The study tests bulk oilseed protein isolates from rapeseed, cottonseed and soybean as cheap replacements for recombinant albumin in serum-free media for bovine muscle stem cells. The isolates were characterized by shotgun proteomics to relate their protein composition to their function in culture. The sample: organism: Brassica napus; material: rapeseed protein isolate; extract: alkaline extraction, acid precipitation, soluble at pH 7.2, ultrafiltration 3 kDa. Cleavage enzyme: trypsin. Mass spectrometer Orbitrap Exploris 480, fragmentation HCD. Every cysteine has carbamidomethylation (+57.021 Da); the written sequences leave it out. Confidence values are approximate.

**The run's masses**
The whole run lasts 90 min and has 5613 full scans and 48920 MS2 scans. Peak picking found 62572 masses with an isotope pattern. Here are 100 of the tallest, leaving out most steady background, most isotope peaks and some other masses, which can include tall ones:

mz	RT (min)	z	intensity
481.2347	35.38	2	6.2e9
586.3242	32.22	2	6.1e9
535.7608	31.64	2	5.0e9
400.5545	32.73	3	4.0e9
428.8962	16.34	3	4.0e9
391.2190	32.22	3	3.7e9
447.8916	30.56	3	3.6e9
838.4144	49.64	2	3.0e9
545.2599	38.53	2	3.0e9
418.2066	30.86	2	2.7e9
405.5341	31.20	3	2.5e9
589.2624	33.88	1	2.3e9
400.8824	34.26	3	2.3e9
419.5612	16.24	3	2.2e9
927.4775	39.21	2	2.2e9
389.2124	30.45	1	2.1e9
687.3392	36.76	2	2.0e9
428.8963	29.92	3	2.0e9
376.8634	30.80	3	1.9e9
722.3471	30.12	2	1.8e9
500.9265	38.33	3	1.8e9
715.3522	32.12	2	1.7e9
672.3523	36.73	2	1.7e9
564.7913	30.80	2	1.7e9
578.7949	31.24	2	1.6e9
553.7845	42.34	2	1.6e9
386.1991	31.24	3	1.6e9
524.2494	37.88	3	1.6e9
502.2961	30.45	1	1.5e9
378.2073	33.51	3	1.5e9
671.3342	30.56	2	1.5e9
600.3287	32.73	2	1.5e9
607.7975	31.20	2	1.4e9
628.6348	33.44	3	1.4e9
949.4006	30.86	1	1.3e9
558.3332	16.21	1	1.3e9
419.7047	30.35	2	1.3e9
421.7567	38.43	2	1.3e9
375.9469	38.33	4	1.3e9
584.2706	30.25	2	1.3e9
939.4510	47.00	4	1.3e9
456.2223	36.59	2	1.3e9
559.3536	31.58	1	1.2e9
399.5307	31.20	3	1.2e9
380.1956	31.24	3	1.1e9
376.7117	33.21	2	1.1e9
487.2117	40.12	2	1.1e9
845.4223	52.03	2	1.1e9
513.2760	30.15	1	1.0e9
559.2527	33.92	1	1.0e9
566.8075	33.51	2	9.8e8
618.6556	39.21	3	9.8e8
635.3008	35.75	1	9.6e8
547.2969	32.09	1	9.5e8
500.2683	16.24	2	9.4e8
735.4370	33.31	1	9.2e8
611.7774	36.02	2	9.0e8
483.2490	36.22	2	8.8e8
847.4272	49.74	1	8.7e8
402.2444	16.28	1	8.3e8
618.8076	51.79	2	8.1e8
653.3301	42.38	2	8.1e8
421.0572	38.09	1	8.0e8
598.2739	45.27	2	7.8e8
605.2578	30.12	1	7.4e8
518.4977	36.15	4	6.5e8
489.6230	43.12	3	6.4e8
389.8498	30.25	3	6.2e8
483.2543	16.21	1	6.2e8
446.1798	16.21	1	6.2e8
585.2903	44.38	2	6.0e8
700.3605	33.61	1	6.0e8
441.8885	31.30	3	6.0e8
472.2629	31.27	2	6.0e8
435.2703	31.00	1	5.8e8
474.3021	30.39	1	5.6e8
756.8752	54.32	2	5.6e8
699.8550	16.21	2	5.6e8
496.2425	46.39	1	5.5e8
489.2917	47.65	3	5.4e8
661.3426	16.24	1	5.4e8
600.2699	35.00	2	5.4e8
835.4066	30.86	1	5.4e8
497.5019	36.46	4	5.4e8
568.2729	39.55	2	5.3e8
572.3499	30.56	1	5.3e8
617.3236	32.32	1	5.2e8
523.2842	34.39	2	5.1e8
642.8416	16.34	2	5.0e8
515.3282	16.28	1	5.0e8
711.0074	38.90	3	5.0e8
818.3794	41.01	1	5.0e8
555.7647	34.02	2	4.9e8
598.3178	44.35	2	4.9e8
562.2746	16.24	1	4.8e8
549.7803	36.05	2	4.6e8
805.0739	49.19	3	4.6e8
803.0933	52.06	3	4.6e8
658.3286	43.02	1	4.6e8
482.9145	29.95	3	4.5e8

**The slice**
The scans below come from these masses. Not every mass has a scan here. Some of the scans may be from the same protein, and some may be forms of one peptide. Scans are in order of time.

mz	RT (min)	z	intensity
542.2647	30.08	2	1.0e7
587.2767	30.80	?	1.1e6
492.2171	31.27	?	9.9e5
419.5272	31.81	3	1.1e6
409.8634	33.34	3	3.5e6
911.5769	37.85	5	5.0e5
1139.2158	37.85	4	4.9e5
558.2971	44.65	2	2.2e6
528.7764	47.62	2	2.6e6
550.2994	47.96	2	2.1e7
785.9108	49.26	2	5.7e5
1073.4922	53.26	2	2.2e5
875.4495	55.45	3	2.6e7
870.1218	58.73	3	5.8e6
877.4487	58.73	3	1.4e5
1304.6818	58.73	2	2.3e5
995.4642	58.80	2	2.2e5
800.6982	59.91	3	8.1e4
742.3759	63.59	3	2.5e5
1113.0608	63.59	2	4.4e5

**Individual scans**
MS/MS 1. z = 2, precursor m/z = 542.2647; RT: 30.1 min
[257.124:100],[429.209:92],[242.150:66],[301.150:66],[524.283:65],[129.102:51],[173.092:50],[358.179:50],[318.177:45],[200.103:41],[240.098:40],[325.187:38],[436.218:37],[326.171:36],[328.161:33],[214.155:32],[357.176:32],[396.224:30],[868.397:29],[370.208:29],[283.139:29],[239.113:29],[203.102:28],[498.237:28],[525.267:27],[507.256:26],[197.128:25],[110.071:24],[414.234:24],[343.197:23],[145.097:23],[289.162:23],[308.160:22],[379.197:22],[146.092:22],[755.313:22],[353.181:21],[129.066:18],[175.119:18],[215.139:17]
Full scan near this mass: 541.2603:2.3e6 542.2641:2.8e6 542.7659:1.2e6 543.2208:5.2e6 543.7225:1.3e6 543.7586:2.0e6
Candidate peptides:
* SKLCEYQR - 0.65
* something else - 0.35
Protein: Myrosinase-associated protein (HID58_020627, A0ABQ8CU55), if the peptide is right
Peak labels: y1 at 175.119, y5 at 755.313, y6 at 868.397

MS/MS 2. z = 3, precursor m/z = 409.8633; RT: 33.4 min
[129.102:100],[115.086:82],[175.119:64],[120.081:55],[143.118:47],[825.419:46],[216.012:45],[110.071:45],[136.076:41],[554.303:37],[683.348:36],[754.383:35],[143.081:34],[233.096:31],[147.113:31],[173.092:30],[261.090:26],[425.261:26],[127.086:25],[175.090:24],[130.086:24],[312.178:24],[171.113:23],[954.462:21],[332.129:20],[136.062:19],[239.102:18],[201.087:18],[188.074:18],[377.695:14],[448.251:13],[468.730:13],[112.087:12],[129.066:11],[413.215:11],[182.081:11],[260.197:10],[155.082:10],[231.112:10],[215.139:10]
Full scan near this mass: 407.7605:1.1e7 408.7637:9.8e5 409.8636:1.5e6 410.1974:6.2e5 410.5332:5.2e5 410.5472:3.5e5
Candidate peptides:
* AAMEAAEELHR - 0.99
Protein: hypothetical protein (DARMORV10_C05P11520.1, A0A816KSS4)
Peak labels: immonium H at 110.071, immonium R-17 at 112.087, a2 at 115.086, b2 at 143.081, int. EA-28 at 173.092, y1 at 175.119, int. EA at 201.087, int. ME-28 at 233.096, int. ME at 261.090, y2 at 312.178, int. AME at 332.129, y6^2 at 377.695, y7^2 at 413.215, y3 at 425.261, y8-18^2 at 468.730, y4 at 554.303, y5 at 683.348, y6 at 754.383, y7 at 825.419, y8 at 954.462

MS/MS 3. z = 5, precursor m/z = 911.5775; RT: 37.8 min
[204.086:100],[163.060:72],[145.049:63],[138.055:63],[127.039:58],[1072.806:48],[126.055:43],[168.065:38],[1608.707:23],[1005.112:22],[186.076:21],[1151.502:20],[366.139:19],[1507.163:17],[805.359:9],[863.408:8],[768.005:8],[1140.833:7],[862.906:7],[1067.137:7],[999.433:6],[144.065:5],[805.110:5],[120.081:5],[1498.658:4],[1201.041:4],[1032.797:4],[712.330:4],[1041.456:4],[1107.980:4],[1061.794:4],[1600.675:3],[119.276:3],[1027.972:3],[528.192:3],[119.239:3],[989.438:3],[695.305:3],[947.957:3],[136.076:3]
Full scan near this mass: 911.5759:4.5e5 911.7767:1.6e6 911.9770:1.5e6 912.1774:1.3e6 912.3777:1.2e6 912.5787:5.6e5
Candidate peptides:
* YSFTN[+1540.5285]VSCCGIGSHNAFGCGRPNVHSK - 0.90
Protein: Myrosinase-associated protein (HID58_020627, A0ABQ8CU55)
Peak labels: immonium F at 120.081, immonium Y at 136.076, HexNAc fragment oxonium at 138.055, HexNAc fragment oxonium at 144.065, HexNAc-2H2O oxonium at 168.065, HexNAc-H2O oxonium at 186.076, HexNAc oxonium at 204.086, HexHexNAc oxonium at 366.139, Hex2HexNAc oxonium at 528.192, b6-17 at 695.305, b6 at 712.330, y21^3 at 768.005, y16^2 at 862.906, y16^2 isotope at 863.408, y18^2 at 947.957, Y0^3 at 1005.112, y19^2 at 1027.972, Y1^3 at 1072.806, y20^2 at 1107.980, y21^2 at 1151.502, y22^2 at 1201.041, Y0^2 at 1507.163, Y1^2 at 1608.707

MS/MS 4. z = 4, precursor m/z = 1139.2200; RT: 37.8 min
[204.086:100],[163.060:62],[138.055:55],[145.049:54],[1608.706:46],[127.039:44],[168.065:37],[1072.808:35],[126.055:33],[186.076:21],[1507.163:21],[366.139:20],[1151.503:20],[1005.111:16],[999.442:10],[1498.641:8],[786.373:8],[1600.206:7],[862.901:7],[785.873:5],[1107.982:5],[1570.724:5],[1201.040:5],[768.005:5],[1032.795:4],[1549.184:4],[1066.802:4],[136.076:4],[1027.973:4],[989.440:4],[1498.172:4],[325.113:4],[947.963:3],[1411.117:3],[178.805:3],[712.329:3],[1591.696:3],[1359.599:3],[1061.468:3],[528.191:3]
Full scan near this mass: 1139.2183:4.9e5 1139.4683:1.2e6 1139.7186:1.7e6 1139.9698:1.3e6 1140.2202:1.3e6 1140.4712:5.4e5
Candidate peptides:
* YSFTN[+1540.5285]VSCCGIGSHNAFGCGRPNVHSK - 0.90
Protein: Myrosinase-associated protein (HID58_020627, A0ABQ8CU55)
Peak labels: immonium Y at 136.076, HexNAc fragment oxonium at 138.055, HexNAc-2H2O oxonium at 168.065, HexNAc-H2O oxonium at 186.076, HexNAc oxonium at 204.086, HexHexNAc oxonium at 366.139, Hex2HexNAc oxonium at 528.191, b6 at 712.329, y21^3 at 768.005, y16^2 at 862.901, y18^2 at 947.963, Y0^3 at 1005.111, y19^2 at 1027.973, Y1^3 at 1072.808, y20^2 at 1107.982, y21^2 at 1151.503, y22^2 at 1201.040, Y0^2 at 1507.163, Y1^2 at 1608.706

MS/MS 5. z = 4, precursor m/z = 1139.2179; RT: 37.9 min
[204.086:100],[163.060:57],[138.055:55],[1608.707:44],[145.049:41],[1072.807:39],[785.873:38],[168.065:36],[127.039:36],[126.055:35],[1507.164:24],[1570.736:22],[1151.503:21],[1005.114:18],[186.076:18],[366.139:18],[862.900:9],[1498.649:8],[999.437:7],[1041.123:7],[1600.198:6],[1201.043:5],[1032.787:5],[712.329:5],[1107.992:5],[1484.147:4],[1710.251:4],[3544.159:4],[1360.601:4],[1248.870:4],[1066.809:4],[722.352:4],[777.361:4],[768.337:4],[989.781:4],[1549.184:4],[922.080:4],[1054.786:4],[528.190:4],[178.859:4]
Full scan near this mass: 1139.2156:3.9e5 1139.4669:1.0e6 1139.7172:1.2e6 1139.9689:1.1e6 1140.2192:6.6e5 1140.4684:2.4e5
Candidate peptides: unidentified

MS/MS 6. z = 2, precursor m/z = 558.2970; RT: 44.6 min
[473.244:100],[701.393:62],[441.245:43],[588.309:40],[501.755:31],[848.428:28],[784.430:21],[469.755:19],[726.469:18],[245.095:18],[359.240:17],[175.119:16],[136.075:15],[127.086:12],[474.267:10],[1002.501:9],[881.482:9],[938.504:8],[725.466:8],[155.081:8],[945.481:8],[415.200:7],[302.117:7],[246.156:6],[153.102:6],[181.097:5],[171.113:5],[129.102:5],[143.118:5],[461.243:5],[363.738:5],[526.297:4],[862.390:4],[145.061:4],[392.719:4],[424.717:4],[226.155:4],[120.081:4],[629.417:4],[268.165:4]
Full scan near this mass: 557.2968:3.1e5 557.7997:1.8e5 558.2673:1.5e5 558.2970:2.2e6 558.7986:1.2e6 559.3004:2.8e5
Candidate peptides:
* LGPM[+15.9949]LNDLAR - 0.99
Protein: Myrosinase-associated protein (HID58_020627, A0ABQ8CU55)
Peak labels: int. GP-28 at 127.086, a2 at 143.118, b2-18 at 153.102, int. GP at 155.081, b2 at 171.113, y1 at 175.119, int. PM[+15.9949] at 245.095, y2 at 246.156, b3 at 268.165, int. GPM[+15.9949] at 302.117, y3 at 359.240, y7-64^2 at 392.719, b4 at 415.200, y7^2 at 424.717, y8-64^2 at 441.245, y9-64^2 at 469.755, y8^2 at 473.244, y4 at 474.267, y9^2 at 501.755, p-64^2 at 526.297, y5 at 588.309, y6 at 701.393, y7-64 at 784.430, y7 at 848.428, y8-64 at 881.482, y9-64 at 938.504, y8 at 945.481, y9 at 1002.501

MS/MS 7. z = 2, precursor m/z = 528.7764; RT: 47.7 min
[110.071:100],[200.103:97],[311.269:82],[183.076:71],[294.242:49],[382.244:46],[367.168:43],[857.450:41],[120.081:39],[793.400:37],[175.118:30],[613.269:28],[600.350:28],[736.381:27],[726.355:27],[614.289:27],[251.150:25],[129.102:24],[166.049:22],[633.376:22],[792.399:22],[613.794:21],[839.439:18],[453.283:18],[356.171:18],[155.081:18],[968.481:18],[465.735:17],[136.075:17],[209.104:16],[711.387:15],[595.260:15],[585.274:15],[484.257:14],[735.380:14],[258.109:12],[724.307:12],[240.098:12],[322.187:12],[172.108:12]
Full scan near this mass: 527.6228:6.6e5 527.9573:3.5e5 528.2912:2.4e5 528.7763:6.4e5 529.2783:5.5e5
Candidate peptides:
* AQEQFAHLL - 0.99
Protein: Myrosinase-associated protein (HID58_020627, A0ABQ8CU55)
Peak labels: immonium H at 110.071, immonium F at 120.081, a2 at 172.108, b2-17 at 183.076, b2 at 200.103, int. AH at 209.104, int. QE-18 at 240.098, int. HL at 251.150, int. QE at 258.109, int. AHL at 322.187, int. FAH at 356.171, y3 at 382.244, y4 at 453.283, y8-18^2 at 484.257, y5 at 600.350, y6-17 at 711.387, y7-18 at 839.439, y7 at 857.450, y8-17 at 968.481

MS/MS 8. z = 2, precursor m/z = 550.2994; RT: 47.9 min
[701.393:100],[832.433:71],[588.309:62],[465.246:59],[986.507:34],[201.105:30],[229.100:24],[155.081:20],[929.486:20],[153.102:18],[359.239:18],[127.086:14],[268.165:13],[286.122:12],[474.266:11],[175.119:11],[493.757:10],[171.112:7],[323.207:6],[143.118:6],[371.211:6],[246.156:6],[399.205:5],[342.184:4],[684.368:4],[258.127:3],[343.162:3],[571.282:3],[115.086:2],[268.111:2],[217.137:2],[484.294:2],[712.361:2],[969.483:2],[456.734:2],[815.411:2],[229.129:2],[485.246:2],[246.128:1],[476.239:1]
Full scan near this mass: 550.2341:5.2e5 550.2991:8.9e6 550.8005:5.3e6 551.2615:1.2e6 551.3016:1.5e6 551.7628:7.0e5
Compared with scan 6, the neutral mass is about 16.00 Da lighter. Shared peaks include that scan's b2, b3, y1, y2, y3, y4, y5 and y6. Shifted by that mass, divided by the ion's charge: scan 6's b4 to 399.205, y7 to 832.433, y8 to 929.486, y8^2 to 465.246, y9 to 986.507.
Candidate peptides:
* LGPMLNDLAR - 0.99
Protein: Myrosinase-associated protein (HID58_020627, A0ABQ8CU55)
Peak labels: int. GP-28 at 127.086, a2 at 143.118, b2-18 at 153.102, int. GP at 155.081, b2 at 171.112, y1 at 175.119, int. PM-28 at 201.105, int. PM at 229.100, y2-17 at 229.129, y2 at 246.156, b3 at 268.165, int. GPM at 286.122, int. PML at 342.184, int. LND at 343.162, y3 at 359.239, a4 at 371.211, b4 at 399.205, y8-17^2 at 456.734, y8^2 at 465.246, y4 at 474.266, y9-17^2 at 485.246, y9^2 at 493.757, y5-17 at 571.282, y5 at 588.309, y6-17 at 684.368, y6 at 701.393, y7-17 at 815.411, y7 at 832.433, y8 at 929.486, y9-17 at 969.483, y9 at 986.507

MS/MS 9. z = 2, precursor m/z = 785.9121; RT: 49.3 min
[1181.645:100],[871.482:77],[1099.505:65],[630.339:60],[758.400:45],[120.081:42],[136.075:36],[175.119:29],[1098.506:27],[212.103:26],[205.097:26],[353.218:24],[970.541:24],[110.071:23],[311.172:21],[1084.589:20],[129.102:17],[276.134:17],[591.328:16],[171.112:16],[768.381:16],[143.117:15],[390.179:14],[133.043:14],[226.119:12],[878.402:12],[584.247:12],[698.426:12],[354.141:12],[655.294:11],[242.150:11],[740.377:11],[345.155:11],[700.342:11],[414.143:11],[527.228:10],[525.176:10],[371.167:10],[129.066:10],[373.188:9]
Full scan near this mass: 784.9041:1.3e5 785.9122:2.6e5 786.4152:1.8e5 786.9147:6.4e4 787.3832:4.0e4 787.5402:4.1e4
Candidate peptides:
* FGANPNVIQPMNIR - 0.99
Protein: Myrosinase-associated protein (HID58_020627, A0ABQ8CU55)
Peak labels: immonium F at 120.081, int. GA at 129.066, y1 at 175.119, b2 at 205.097, int. NP at 212.103, int. QP at 226.119, int. IQ at 242.150, b3 at 276.134, int. PNV at 311.172, b4 at 390.179, b6-17 at 584.247, y10^2 at 591.328, y5 at 630.339, b7 at 700.342, y6 at 758.400, y7 at 871.482, y8 at 970.541, y9 at 1084.589, y10 at 1181.645

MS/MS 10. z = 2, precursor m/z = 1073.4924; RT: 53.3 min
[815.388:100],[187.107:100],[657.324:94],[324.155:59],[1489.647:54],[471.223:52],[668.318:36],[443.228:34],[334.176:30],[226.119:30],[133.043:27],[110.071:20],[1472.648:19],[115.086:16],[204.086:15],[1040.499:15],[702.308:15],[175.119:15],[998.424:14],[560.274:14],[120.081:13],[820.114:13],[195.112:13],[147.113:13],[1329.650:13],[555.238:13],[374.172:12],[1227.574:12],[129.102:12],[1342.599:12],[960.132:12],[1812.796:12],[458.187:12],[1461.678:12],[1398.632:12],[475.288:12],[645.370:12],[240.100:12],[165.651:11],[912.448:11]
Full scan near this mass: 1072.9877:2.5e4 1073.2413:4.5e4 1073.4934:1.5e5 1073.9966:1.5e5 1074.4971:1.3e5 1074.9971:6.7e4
Candidate peptides:
* ISGCHLFPQSTTCPPEFPA - 0.99
Protein: hypothetical protein (BnaA02g13300D, A0A078FI89)
Peak labels: immonium H at 110.071, immonium F at 120.081, immonium C(cam) at 133.043, y2 at 187.107, int. PP at 195.112, int. PQ at 226.119, int. PPE at 324.155, y3 at 334.176, int. PEF at 374.172, int. PPEF at 471.223, b5 at 555.238, y5 at 560.274, y6 at 657.324, b6 at 668.318, b7 at 815.388, b8 at 912.448, b9 at 1040.499, b12 at 1329.650, b13-17 at 1472.648, b13 at 1489.647, b16 at 1812.796

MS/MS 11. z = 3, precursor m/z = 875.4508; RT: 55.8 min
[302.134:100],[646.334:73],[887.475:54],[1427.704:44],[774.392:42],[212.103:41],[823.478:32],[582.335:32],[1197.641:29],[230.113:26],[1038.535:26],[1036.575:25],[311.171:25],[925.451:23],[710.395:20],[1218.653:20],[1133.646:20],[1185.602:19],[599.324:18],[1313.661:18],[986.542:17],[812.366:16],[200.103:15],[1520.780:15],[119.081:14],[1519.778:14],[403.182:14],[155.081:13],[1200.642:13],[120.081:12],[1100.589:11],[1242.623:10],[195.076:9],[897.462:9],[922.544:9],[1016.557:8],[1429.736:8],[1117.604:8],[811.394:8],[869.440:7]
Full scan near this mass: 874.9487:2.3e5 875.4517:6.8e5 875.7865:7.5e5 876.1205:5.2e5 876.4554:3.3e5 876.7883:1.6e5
Candidate peptides:
* AQEQFAHLLFGANPNVIQPM[+15.9949]NIR - 0.99
Protein: Myrosinase-associated protein (HID58_020627, A0ABQ8CU55)
Peak labels: immonium F at 120.081, b2 at 200.103, int. NP at 212.103, int. PNV at 311.171, y5-64 at 582.335, y10^2 at 599.324, y5 at 646.334, y6-64 at 710.395, y6 at 774.392, b15-17^2 at 811.394, b7 at 812.366, y7-64 at 823.478, b16^2 at 869.440, y7 at 887.475, a8 at 897.462, y8-64 at 922.544, b8 at 925.451, y8 at 986.542, b9 at 1038.535, y9 at 1100.589, y10-64 at 1133.646, b10 at 1185.602, y10 at 1197.641, b11 at 1242.623, b12 at 1313.661, b13 at 1427.704

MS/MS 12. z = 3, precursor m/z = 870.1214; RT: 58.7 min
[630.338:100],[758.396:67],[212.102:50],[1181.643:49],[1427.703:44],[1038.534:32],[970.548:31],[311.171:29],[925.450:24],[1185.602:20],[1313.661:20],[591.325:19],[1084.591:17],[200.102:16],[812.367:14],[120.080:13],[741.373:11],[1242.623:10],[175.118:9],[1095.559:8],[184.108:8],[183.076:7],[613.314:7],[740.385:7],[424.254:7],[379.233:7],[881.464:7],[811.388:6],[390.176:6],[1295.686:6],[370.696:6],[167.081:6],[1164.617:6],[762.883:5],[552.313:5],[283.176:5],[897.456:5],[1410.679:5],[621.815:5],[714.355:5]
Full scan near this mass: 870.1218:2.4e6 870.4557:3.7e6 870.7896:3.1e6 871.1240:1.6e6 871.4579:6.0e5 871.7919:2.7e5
Compared with scan 11, this peptide measures about 15.99 Da lighter. Shared peaks include that scan's b2, b7, b8, b9, b10, b11, b12 and b13. Shifted by that mass: that scan's y5 to 630.338, y6 to 758.396, y8 to 970.548, y9 to 1084.591, y10 to 1181.643.
Candidate peptides:
* AQEQFAHLLFGANPNVIQPMNIR - 0.99
Protein: Myrosinase-associated protein (HID58_020627, A0ABQ8CU55)
Peak labels: immonium F at 120.080, y1 at 175.118, b2-17 at 183.076, int. NP-28 at 184.108, b2 at 200.102, int. NP at 212.102, int. PNV at 311.171, int. FGAN at 390.176, int. PNVI at 424.254, int. PNVIQ at 552.313, y10^2 at 591.325, y5-17 at 613.314, b11^2 at 621.815, y5 at 630.338, b13^2 at 714.355, y6-17 at 741.373, y6 at 758.396, b14^2 at 762.883, b15-17^2 at 811.388, b7 at 812.367, a8 at 897.456, b8 at 925.450, y8 at 970.548, b9 at 1038.534, y9 at 1084.591, y10-17 at 1164.617, y10 at 1181.643, b10 at 1185.602, b11 at 1242.623, y11 at 1295.686, b12 at 1313.661, b13-17 at 1410.679, b13 at 1427.703

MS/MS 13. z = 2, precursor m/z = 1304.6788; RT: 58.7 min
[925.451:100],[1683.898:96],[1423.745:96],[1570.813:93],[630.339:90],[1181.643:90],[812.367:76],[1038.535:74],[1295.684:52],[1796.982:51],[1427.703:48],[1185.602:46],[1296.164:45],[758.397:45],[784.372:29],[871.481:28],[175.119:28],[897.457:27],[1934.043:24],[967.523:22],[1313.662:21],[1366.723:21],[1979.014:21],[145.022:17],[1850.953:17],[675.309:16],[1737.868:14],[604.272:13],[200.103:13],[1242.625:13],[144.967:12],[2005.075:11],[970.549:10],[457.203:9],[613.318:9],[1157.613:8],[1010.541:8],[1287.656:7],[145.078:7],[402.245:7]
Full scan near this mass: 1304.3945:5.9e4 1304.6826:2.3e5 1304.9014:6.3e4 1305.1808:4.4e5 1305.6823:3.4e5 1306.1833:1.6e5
Same neutral mass as scan 12, at another charge and at about the same time. Shared peaks include that scan's b12, b13, y1, y5, y6, y8, y10 and y11.
Candidate peptides:
* AQEQFAHLLFGANPNVIQPMNIR - 0.99
Protein: Myrosinase-associated protein (HID58_020627, A0ABQ8CU55)
Peak labels: y1 at 175.119, b2 at 200.103, y3 at 402.245, b4 at 457.203, b5 at 604.272, y5 at 630.339, b6 at 675.309, y6 at 758.397, a7 at 784.372, b7 at 812.367, y7 at 871.481, a8 at 897.457, b8 at 925.451, y17^2 at 967.523, y8 at 970.549, a9 at 1010.541, b9 at 1038.535, a10 at 1157.613, y10 at 1181.643, b10 at 1185.602, b11 at 1242.625, y11 at 1295.684, p-17^2 at 1296.164, b12 at 1313.662, y12 at 1366.723, y13 at 1423.745, b13 at 1427.703, y14 at 1570.813, y15 at 1683.898, b16 at 1737.868, y16 at 1796.982, b17 at 1850.953, y17 at 1934.043, b18 at 1979.014, y18 at 2005.075

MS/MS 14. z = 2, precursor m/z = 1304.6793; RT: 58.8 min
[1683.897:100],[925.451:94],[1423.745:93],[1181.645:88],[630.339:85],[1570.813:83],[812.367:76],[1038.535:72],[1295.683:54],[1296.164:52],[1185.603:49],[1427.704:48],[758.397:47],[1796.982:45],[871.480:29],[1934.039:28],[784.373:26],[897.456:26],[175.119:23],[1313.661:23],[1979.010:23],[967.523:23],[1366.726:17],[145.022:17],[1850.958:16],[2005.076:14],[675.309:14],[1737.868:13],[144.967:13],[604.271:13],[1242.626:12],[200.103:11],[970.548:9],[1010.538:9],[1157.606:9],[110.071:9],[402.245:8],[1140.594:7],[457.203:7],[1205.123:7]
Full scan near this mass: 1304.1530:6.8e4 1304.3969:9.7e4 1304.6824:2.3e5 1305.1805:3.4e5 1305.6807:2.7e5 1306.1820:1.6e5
The same precursor as scan 13 and at about the same time. The peaks in common include scan 13's y12, y13, y14, y15, y16, y17, y17^2 and y18.
Candidate peptides:
* AQEQFAHLLFGANPNVIQPMNIR - 0.99
Protein: Myrosinase-associated protein (HID58_020627, A0ABQ8CU55)
Peak labels: immonium H at 110.071, y1 at 175.119, b2 at 200.103, y3 at 402.245, b4 at 457.203, b5 at 604.271, y5 at 630.339, b6 at 675.309, y6 at 758.397, a7 at 784.373, b7 at 812.367, y7 at 871.480, a8 at 897.456, b8 at 925.451, y17^2 at 967.523, y8 at 970.548, a9 at 1010.538, b9 at 1038.535, y20^2 at 1140.594, a10 at 1157.606, y10 at 1181.645, b10 at 1185.603, y21^2 at 1205.123, b11 at 1242.626, y11 at 1295.683, p-17^2 at 1296.164, b12 at 1313.661, y12 at 1366.726, y13 at 1423.745, b13 at 1427.704, y14 at 1570.813, y15 at 1683.897, b16 at 1737.868, y16 at 1796.982, b17 at 1850.958, y17 at 1934.039, b18 at 1979.010, y18 at 2005.076

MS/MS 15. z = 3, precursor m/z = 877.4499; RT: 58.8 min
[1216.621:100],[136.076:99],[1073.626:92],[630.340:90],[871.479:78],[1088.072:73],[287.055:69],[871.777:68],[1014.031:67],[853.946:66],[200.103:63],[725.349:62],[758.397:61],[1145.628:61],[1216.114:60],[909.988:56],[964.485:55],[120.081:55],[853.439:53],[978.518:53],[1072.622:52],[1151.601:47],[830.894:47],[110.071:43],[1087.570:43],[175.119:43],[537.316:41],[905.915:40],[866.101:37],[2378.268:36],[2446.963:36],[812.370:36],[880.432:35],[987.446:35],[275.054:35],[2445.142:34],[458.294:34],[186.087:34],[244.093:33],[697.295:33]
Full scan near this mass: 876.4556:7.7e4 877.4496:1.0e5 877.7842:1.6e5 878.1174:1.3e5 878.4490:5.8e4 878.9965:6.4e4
Candidate peptides: no reliable match

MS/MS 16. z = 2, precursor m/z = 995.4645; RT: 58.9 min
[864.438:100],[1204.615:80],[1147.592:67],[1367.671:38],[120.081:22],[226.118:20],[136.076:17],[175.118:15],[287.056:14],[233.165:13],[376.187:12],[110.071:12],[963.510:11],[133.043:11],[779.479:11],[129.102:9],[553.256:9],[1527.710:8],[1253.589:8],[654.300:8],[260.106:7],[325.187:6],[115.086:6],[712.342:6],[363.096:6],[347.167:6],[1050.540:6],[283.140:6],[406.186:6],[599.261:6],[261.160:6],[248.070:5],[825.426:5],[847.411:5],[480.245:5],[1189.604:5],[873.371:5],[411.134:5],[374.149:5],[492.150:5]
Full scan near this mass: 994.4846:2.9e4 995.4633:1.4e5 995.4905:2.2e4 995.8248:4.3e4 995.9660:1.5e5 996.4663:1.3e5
Candidate peptides:
* IFDSCYGPSVPLTFCAR - 0.99
Protein: hypothetical protein (BnaA02g13300D, A0A078FI89)
Peak labels: immonium F at 120.081, immonium C(cam) at 133.043, immonium Y at 136.076, y1 at 175.118, a2 at 233.165, int. SC at 248.070, b2 at 261.160, int. DSC at 363.096, b3 at 376.187, y3 at 406.186, int. SCY at 411.134, y4 at 553.256, y5 at 654.300, y7-17 at 847.411, y7 at 864.438, y8 at 963.510, y9 at 1050.540, y10 at 1147.592, y11 at 1204.615, y12 at 1367.671, y13 at 1527.710

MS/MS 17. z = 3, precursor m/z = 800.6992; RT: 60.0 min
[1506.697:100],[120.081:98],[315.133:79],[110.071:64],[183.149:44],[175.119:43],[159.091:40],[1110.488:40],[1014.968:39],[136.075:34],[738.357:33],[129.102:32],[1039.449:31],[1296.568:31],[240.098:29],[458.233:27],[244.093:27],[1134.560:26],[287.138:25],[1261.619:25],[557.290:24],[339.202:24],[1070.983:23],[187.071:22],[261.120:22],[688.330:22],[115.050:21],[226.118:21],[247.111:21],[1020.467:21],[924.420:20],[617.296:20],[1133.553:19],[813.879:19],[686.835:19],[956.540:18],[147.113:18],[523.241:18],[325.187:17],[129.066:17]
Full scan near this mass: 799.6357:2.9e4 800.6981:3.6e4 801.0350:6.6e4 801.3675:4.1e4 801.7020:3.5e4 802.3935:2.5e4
Candidate peptides:
* GGEQGWAAHPLWADADTWFER - 0.99
Protein: hypothetical protein (DARMORV10_C05P11520.1, A0A816KSS4)
Peak labels: immonium H at 110.071, b2 at 115.050, immonium F at 120.081, immonium W at 159.091, y1 at 175.119, int. GE at 187.071, y3^2 at 226.118, b3 at 244.093, y2-17 at 287.138, y5 at 738.357, y7 at 924.420, y17^2 at 1014.968, y8 at 1039.449, y9 at 1110.488, y10 at 1296.568, y12 at 1506.697

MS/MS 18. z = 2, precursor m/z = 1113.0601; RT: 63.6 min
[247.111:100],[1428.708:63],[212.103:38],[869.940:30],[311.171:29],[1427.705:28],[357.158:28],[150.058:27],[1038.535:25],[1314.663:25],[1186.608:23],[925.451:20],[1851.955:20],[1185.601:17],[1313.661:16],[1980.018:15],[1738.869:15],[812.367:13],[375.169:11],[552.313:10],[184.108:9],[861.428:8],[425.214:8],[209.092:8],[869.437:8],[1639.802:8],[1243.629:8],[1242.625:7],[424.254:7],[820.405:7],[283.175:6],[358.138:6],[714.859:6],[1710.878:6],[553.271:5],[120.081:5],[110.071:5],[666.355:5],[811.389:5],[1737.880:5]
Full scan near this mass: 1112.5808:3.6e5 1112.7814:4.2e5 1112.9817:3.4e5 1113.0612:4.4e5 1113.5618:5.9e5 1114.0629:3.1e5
Against scan 12, this peptide measures about 383.24 Da lighter. Recurring here: that scan's b7, b8, b9, b10, b11, b12 and b13. Shifted by that mass: scan 12's y6 to 375.169 (y3 here).
Candidate peptides:
* AQEQFAHLLFGANPNVIQPM - 0.99
Protein: Myrosinase-associated protein (HID58_020627, A0ABQ8CU55)
Peak labels: immonium H at 110.071, immonium F at 120.081, y1 at 150.058, int. NP-28 at 184.108, int. NP at 212.103, y2 at 247.111, int. PNV at 311.171, y3-18 at 357.158, y3 at 375.169, int. PNVI at 424.254, int. NPNV at 425.214, int. PNVIQ at 552.313, b15-17^2 at 811.389, b7 at 812.367, b16^2 at 869.437, b8 at 925.451, b9 at 1038.535, b10 at 1185.601, b10 isotope at 1186.608, b11 at 1242.625, b11 isotope at 1243.629, b12 at 1313.661, b12 isotope at 1314.663, b13 at 1427.705, b16 at 1737.880

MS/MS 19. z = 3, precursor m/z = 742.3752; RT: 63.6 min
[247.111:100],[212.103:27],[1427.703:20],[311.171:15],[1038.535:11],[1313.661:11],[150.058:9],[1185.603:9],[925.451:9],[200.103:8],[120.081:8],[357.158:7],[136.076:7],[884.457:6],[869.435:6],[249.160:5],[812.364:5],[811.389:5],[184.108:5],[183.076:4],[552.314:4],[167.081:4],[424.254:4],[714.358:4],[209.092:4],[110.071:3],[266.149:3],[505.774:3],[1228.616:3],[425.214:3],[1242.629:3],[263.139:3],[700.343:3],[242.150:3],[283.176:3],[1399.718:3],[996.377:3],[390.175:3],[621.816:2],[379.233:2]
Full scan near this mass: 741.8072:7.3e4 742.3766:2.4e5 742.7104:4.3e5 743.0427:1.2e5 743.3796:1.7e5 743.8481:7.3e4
The same neutral mass as scan 18, at another charge and at about the same time. Recurring here: scan 18's b9, b10, b11, b12, b13, b16^2, y1 and y2.
Candidate peptides:
* AQEQFAHLLFGANPNVIQPM - 0.99
Protein: Myrosinase-associated protein (HID58_020627, A0ABQ8CU55)
Peak labels: immonium H at 110.071, immonium F at 120.081, y1 at 150.058, b2-17 at 183.076, int. NP-28 at 184.108, b2 at 200.103, int. NP at 212.103, int. IQ at 242.150, y2 at 247.111, int. PNV at 311.171, y3-18 at 357.158, int. FGAN at 390.175, int. PNVI at 424.254, int. NPNV at 425.214, int. PNVIQ at 552.314, b11^2 at 621.816, b13^2 at 714.358, b15-17^2 at 811.389, b7 at 812.364, b16^2 at 869.435, b8 at 925.451, b9 at 1038.535, b10 at 1185.603, b11 at 1242.629, b12 at 1313.661, a13 at 1399.718, b13 at 1427.703

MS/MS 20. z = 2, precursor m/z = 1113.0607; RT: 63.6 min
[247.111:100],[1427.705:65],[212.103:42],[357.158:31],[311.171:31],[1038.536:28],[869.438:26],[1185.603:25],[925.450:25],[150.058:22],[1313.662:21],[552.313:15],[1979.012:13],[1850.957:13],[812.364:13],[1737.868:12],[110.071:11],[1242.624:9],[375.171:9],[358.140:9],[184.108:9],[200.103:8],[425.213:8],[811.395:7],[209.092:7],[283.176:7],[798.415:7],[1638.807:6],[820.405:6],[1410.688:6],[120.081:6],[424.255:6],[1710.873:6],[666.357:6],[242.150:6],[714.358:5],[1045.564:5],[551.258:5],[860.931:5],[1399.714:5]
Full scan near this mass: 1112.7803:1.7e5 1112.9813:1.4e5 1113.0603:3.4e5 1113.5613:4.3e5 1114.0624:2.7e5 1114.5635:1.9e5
The same precursor as scan 18 and at about the same time. The peaks in common include scan 18's b11, b12, b13, b16, b16^2, y1, y2 and y3.
Candidate peptides:
* AQEQFAHLLFGANPNVIQPM - 0.99
Protein: Myrosinase-associated protein (HID58_020627, A0ABQ8CU55)
Peak labels: immonium H at 110.071, immonium F at 120.081, y1 at 150.058, int. NP-28 at 184.108, b2 at 200.103, int. NP at 212.103, int. IQ at 242.150, y2 at 247.111, int. PNV at 311.171, y3-18 at 357.158, y3-17 at 358.140, y3 at 375.171, int. PNVI at 424.255, int. NPNV at 425.213, int. PNVIQ at 552.313, b13^2 at 714.358, y7 at 798.415, b15-17^2 at 811.395, b7 at 812.364, b16-17^2 at 860.931, b16^2 at 869.438, b8 at 925.450, b9 at 1038.536, b10 at 1185.603, b11 at 1242.624, b12 at 1313.662, a13 at 1399.714, b13-17 at 1410.688, b13 at 1427.705, b15 at 1638.807, b16 at 1737.868, b17 at 1850.957, b18 at 1979.012

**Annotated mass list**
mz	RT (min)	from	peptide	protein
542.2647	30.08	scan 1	SKLCEYQR (uncertain)	Myrosinase-associated protein (A0ABQ8CU55), if the peptide is right
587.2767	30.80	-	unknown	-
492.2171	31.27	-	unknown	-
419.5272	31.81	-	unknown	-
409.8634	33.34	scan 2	AAMEAAEELHR	hypothetical protein (A0A816KSS4)
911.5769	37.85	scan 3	YSFTN[+1540.5285]VSCCGIGSHNAFGCGRPNVHSK	Myrosinase-associated protein (A0ABQ8CU55)
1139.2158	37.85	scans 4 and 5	YSFTN[+1540.5285]VSCCGIGSHNAFGCGRPNVHSK	Myrosinase-associated protein (A0ABQ8CU55)
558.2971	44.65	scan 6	LGPM[+15.9949]LNDLAR	Myrosinase-associated protein (A0ABQ8CU55)
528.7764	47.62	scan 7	AQEQFAHLL	Myrosinase-associated protein (A0ABQ8CU55)
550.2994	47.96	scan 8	LGPMLNDLAR	Myrosinase-associated protein (A0ABQ8CU55)
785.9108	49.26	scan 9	FGANPNVIQPMNIR	Myrosinase-associated protein (A0ABQ8CU55)
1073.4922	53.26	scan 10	ISGCHLFPQSTTCPPEFPA	hypothetical protein (A0A078FI89)
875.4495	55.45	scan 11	AQEQFAHLLFGANPNVIQPM[+15.9949]NIR	Myrosinase-associated protein (A0ABQ8CU55)
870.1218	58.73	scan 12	AQEQFAHLLFGANPNVIQPMNIR	Myrosinase-associated protein (A0ABQ8CU55)
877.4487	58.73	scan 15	unknown	-
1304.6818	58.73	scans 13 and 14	AQEQFAHLLFGANPNVIQPMNIR	Myrosinase-associated protein (A0ABQ8CU55)
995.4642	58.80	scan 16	IFDSCYGPSVPLTFCAR	hypothetical protein (A0A078FI89)
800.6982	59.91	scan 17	GGEQGWAAHPLWADADTWFER	hypothetical protein (A0A816KSS4)
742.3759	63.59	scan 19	AQEQFAHLLFGANPNVIQPM	Myrosinase-associated protein (A0ABQ8CU55)
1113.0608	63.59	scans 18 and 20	AQEQFAHLLFGANPNVIQPM	Myrosinase-associated protein (A0ABQ8CU55)

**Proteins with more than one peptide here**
- Scans 2 and 17: 2 peptides of hypothetical protein (DARMORV10_C05P11520.1, A0A816KSS4). These scans cover residues 96-116 and 132-142 of its 287 residues.
- Scans 3, 4, 6, 7, 8, 9, 11, 12, 13, 14, 18, 19 and 20: 6 peptides of Myrosinase-associated protein (HID58_020627, A0ABQ8CU55). These scans cover residues 258-267, 295-321 and 341-363 of its 400 residues. Scan 1 may belong here too.
- Scans 10 and 16: 2 peptides of hypothetical protein (BnaA02g13300D, A0A078FI89). These scans cover residues 36-71 of its 136 residues.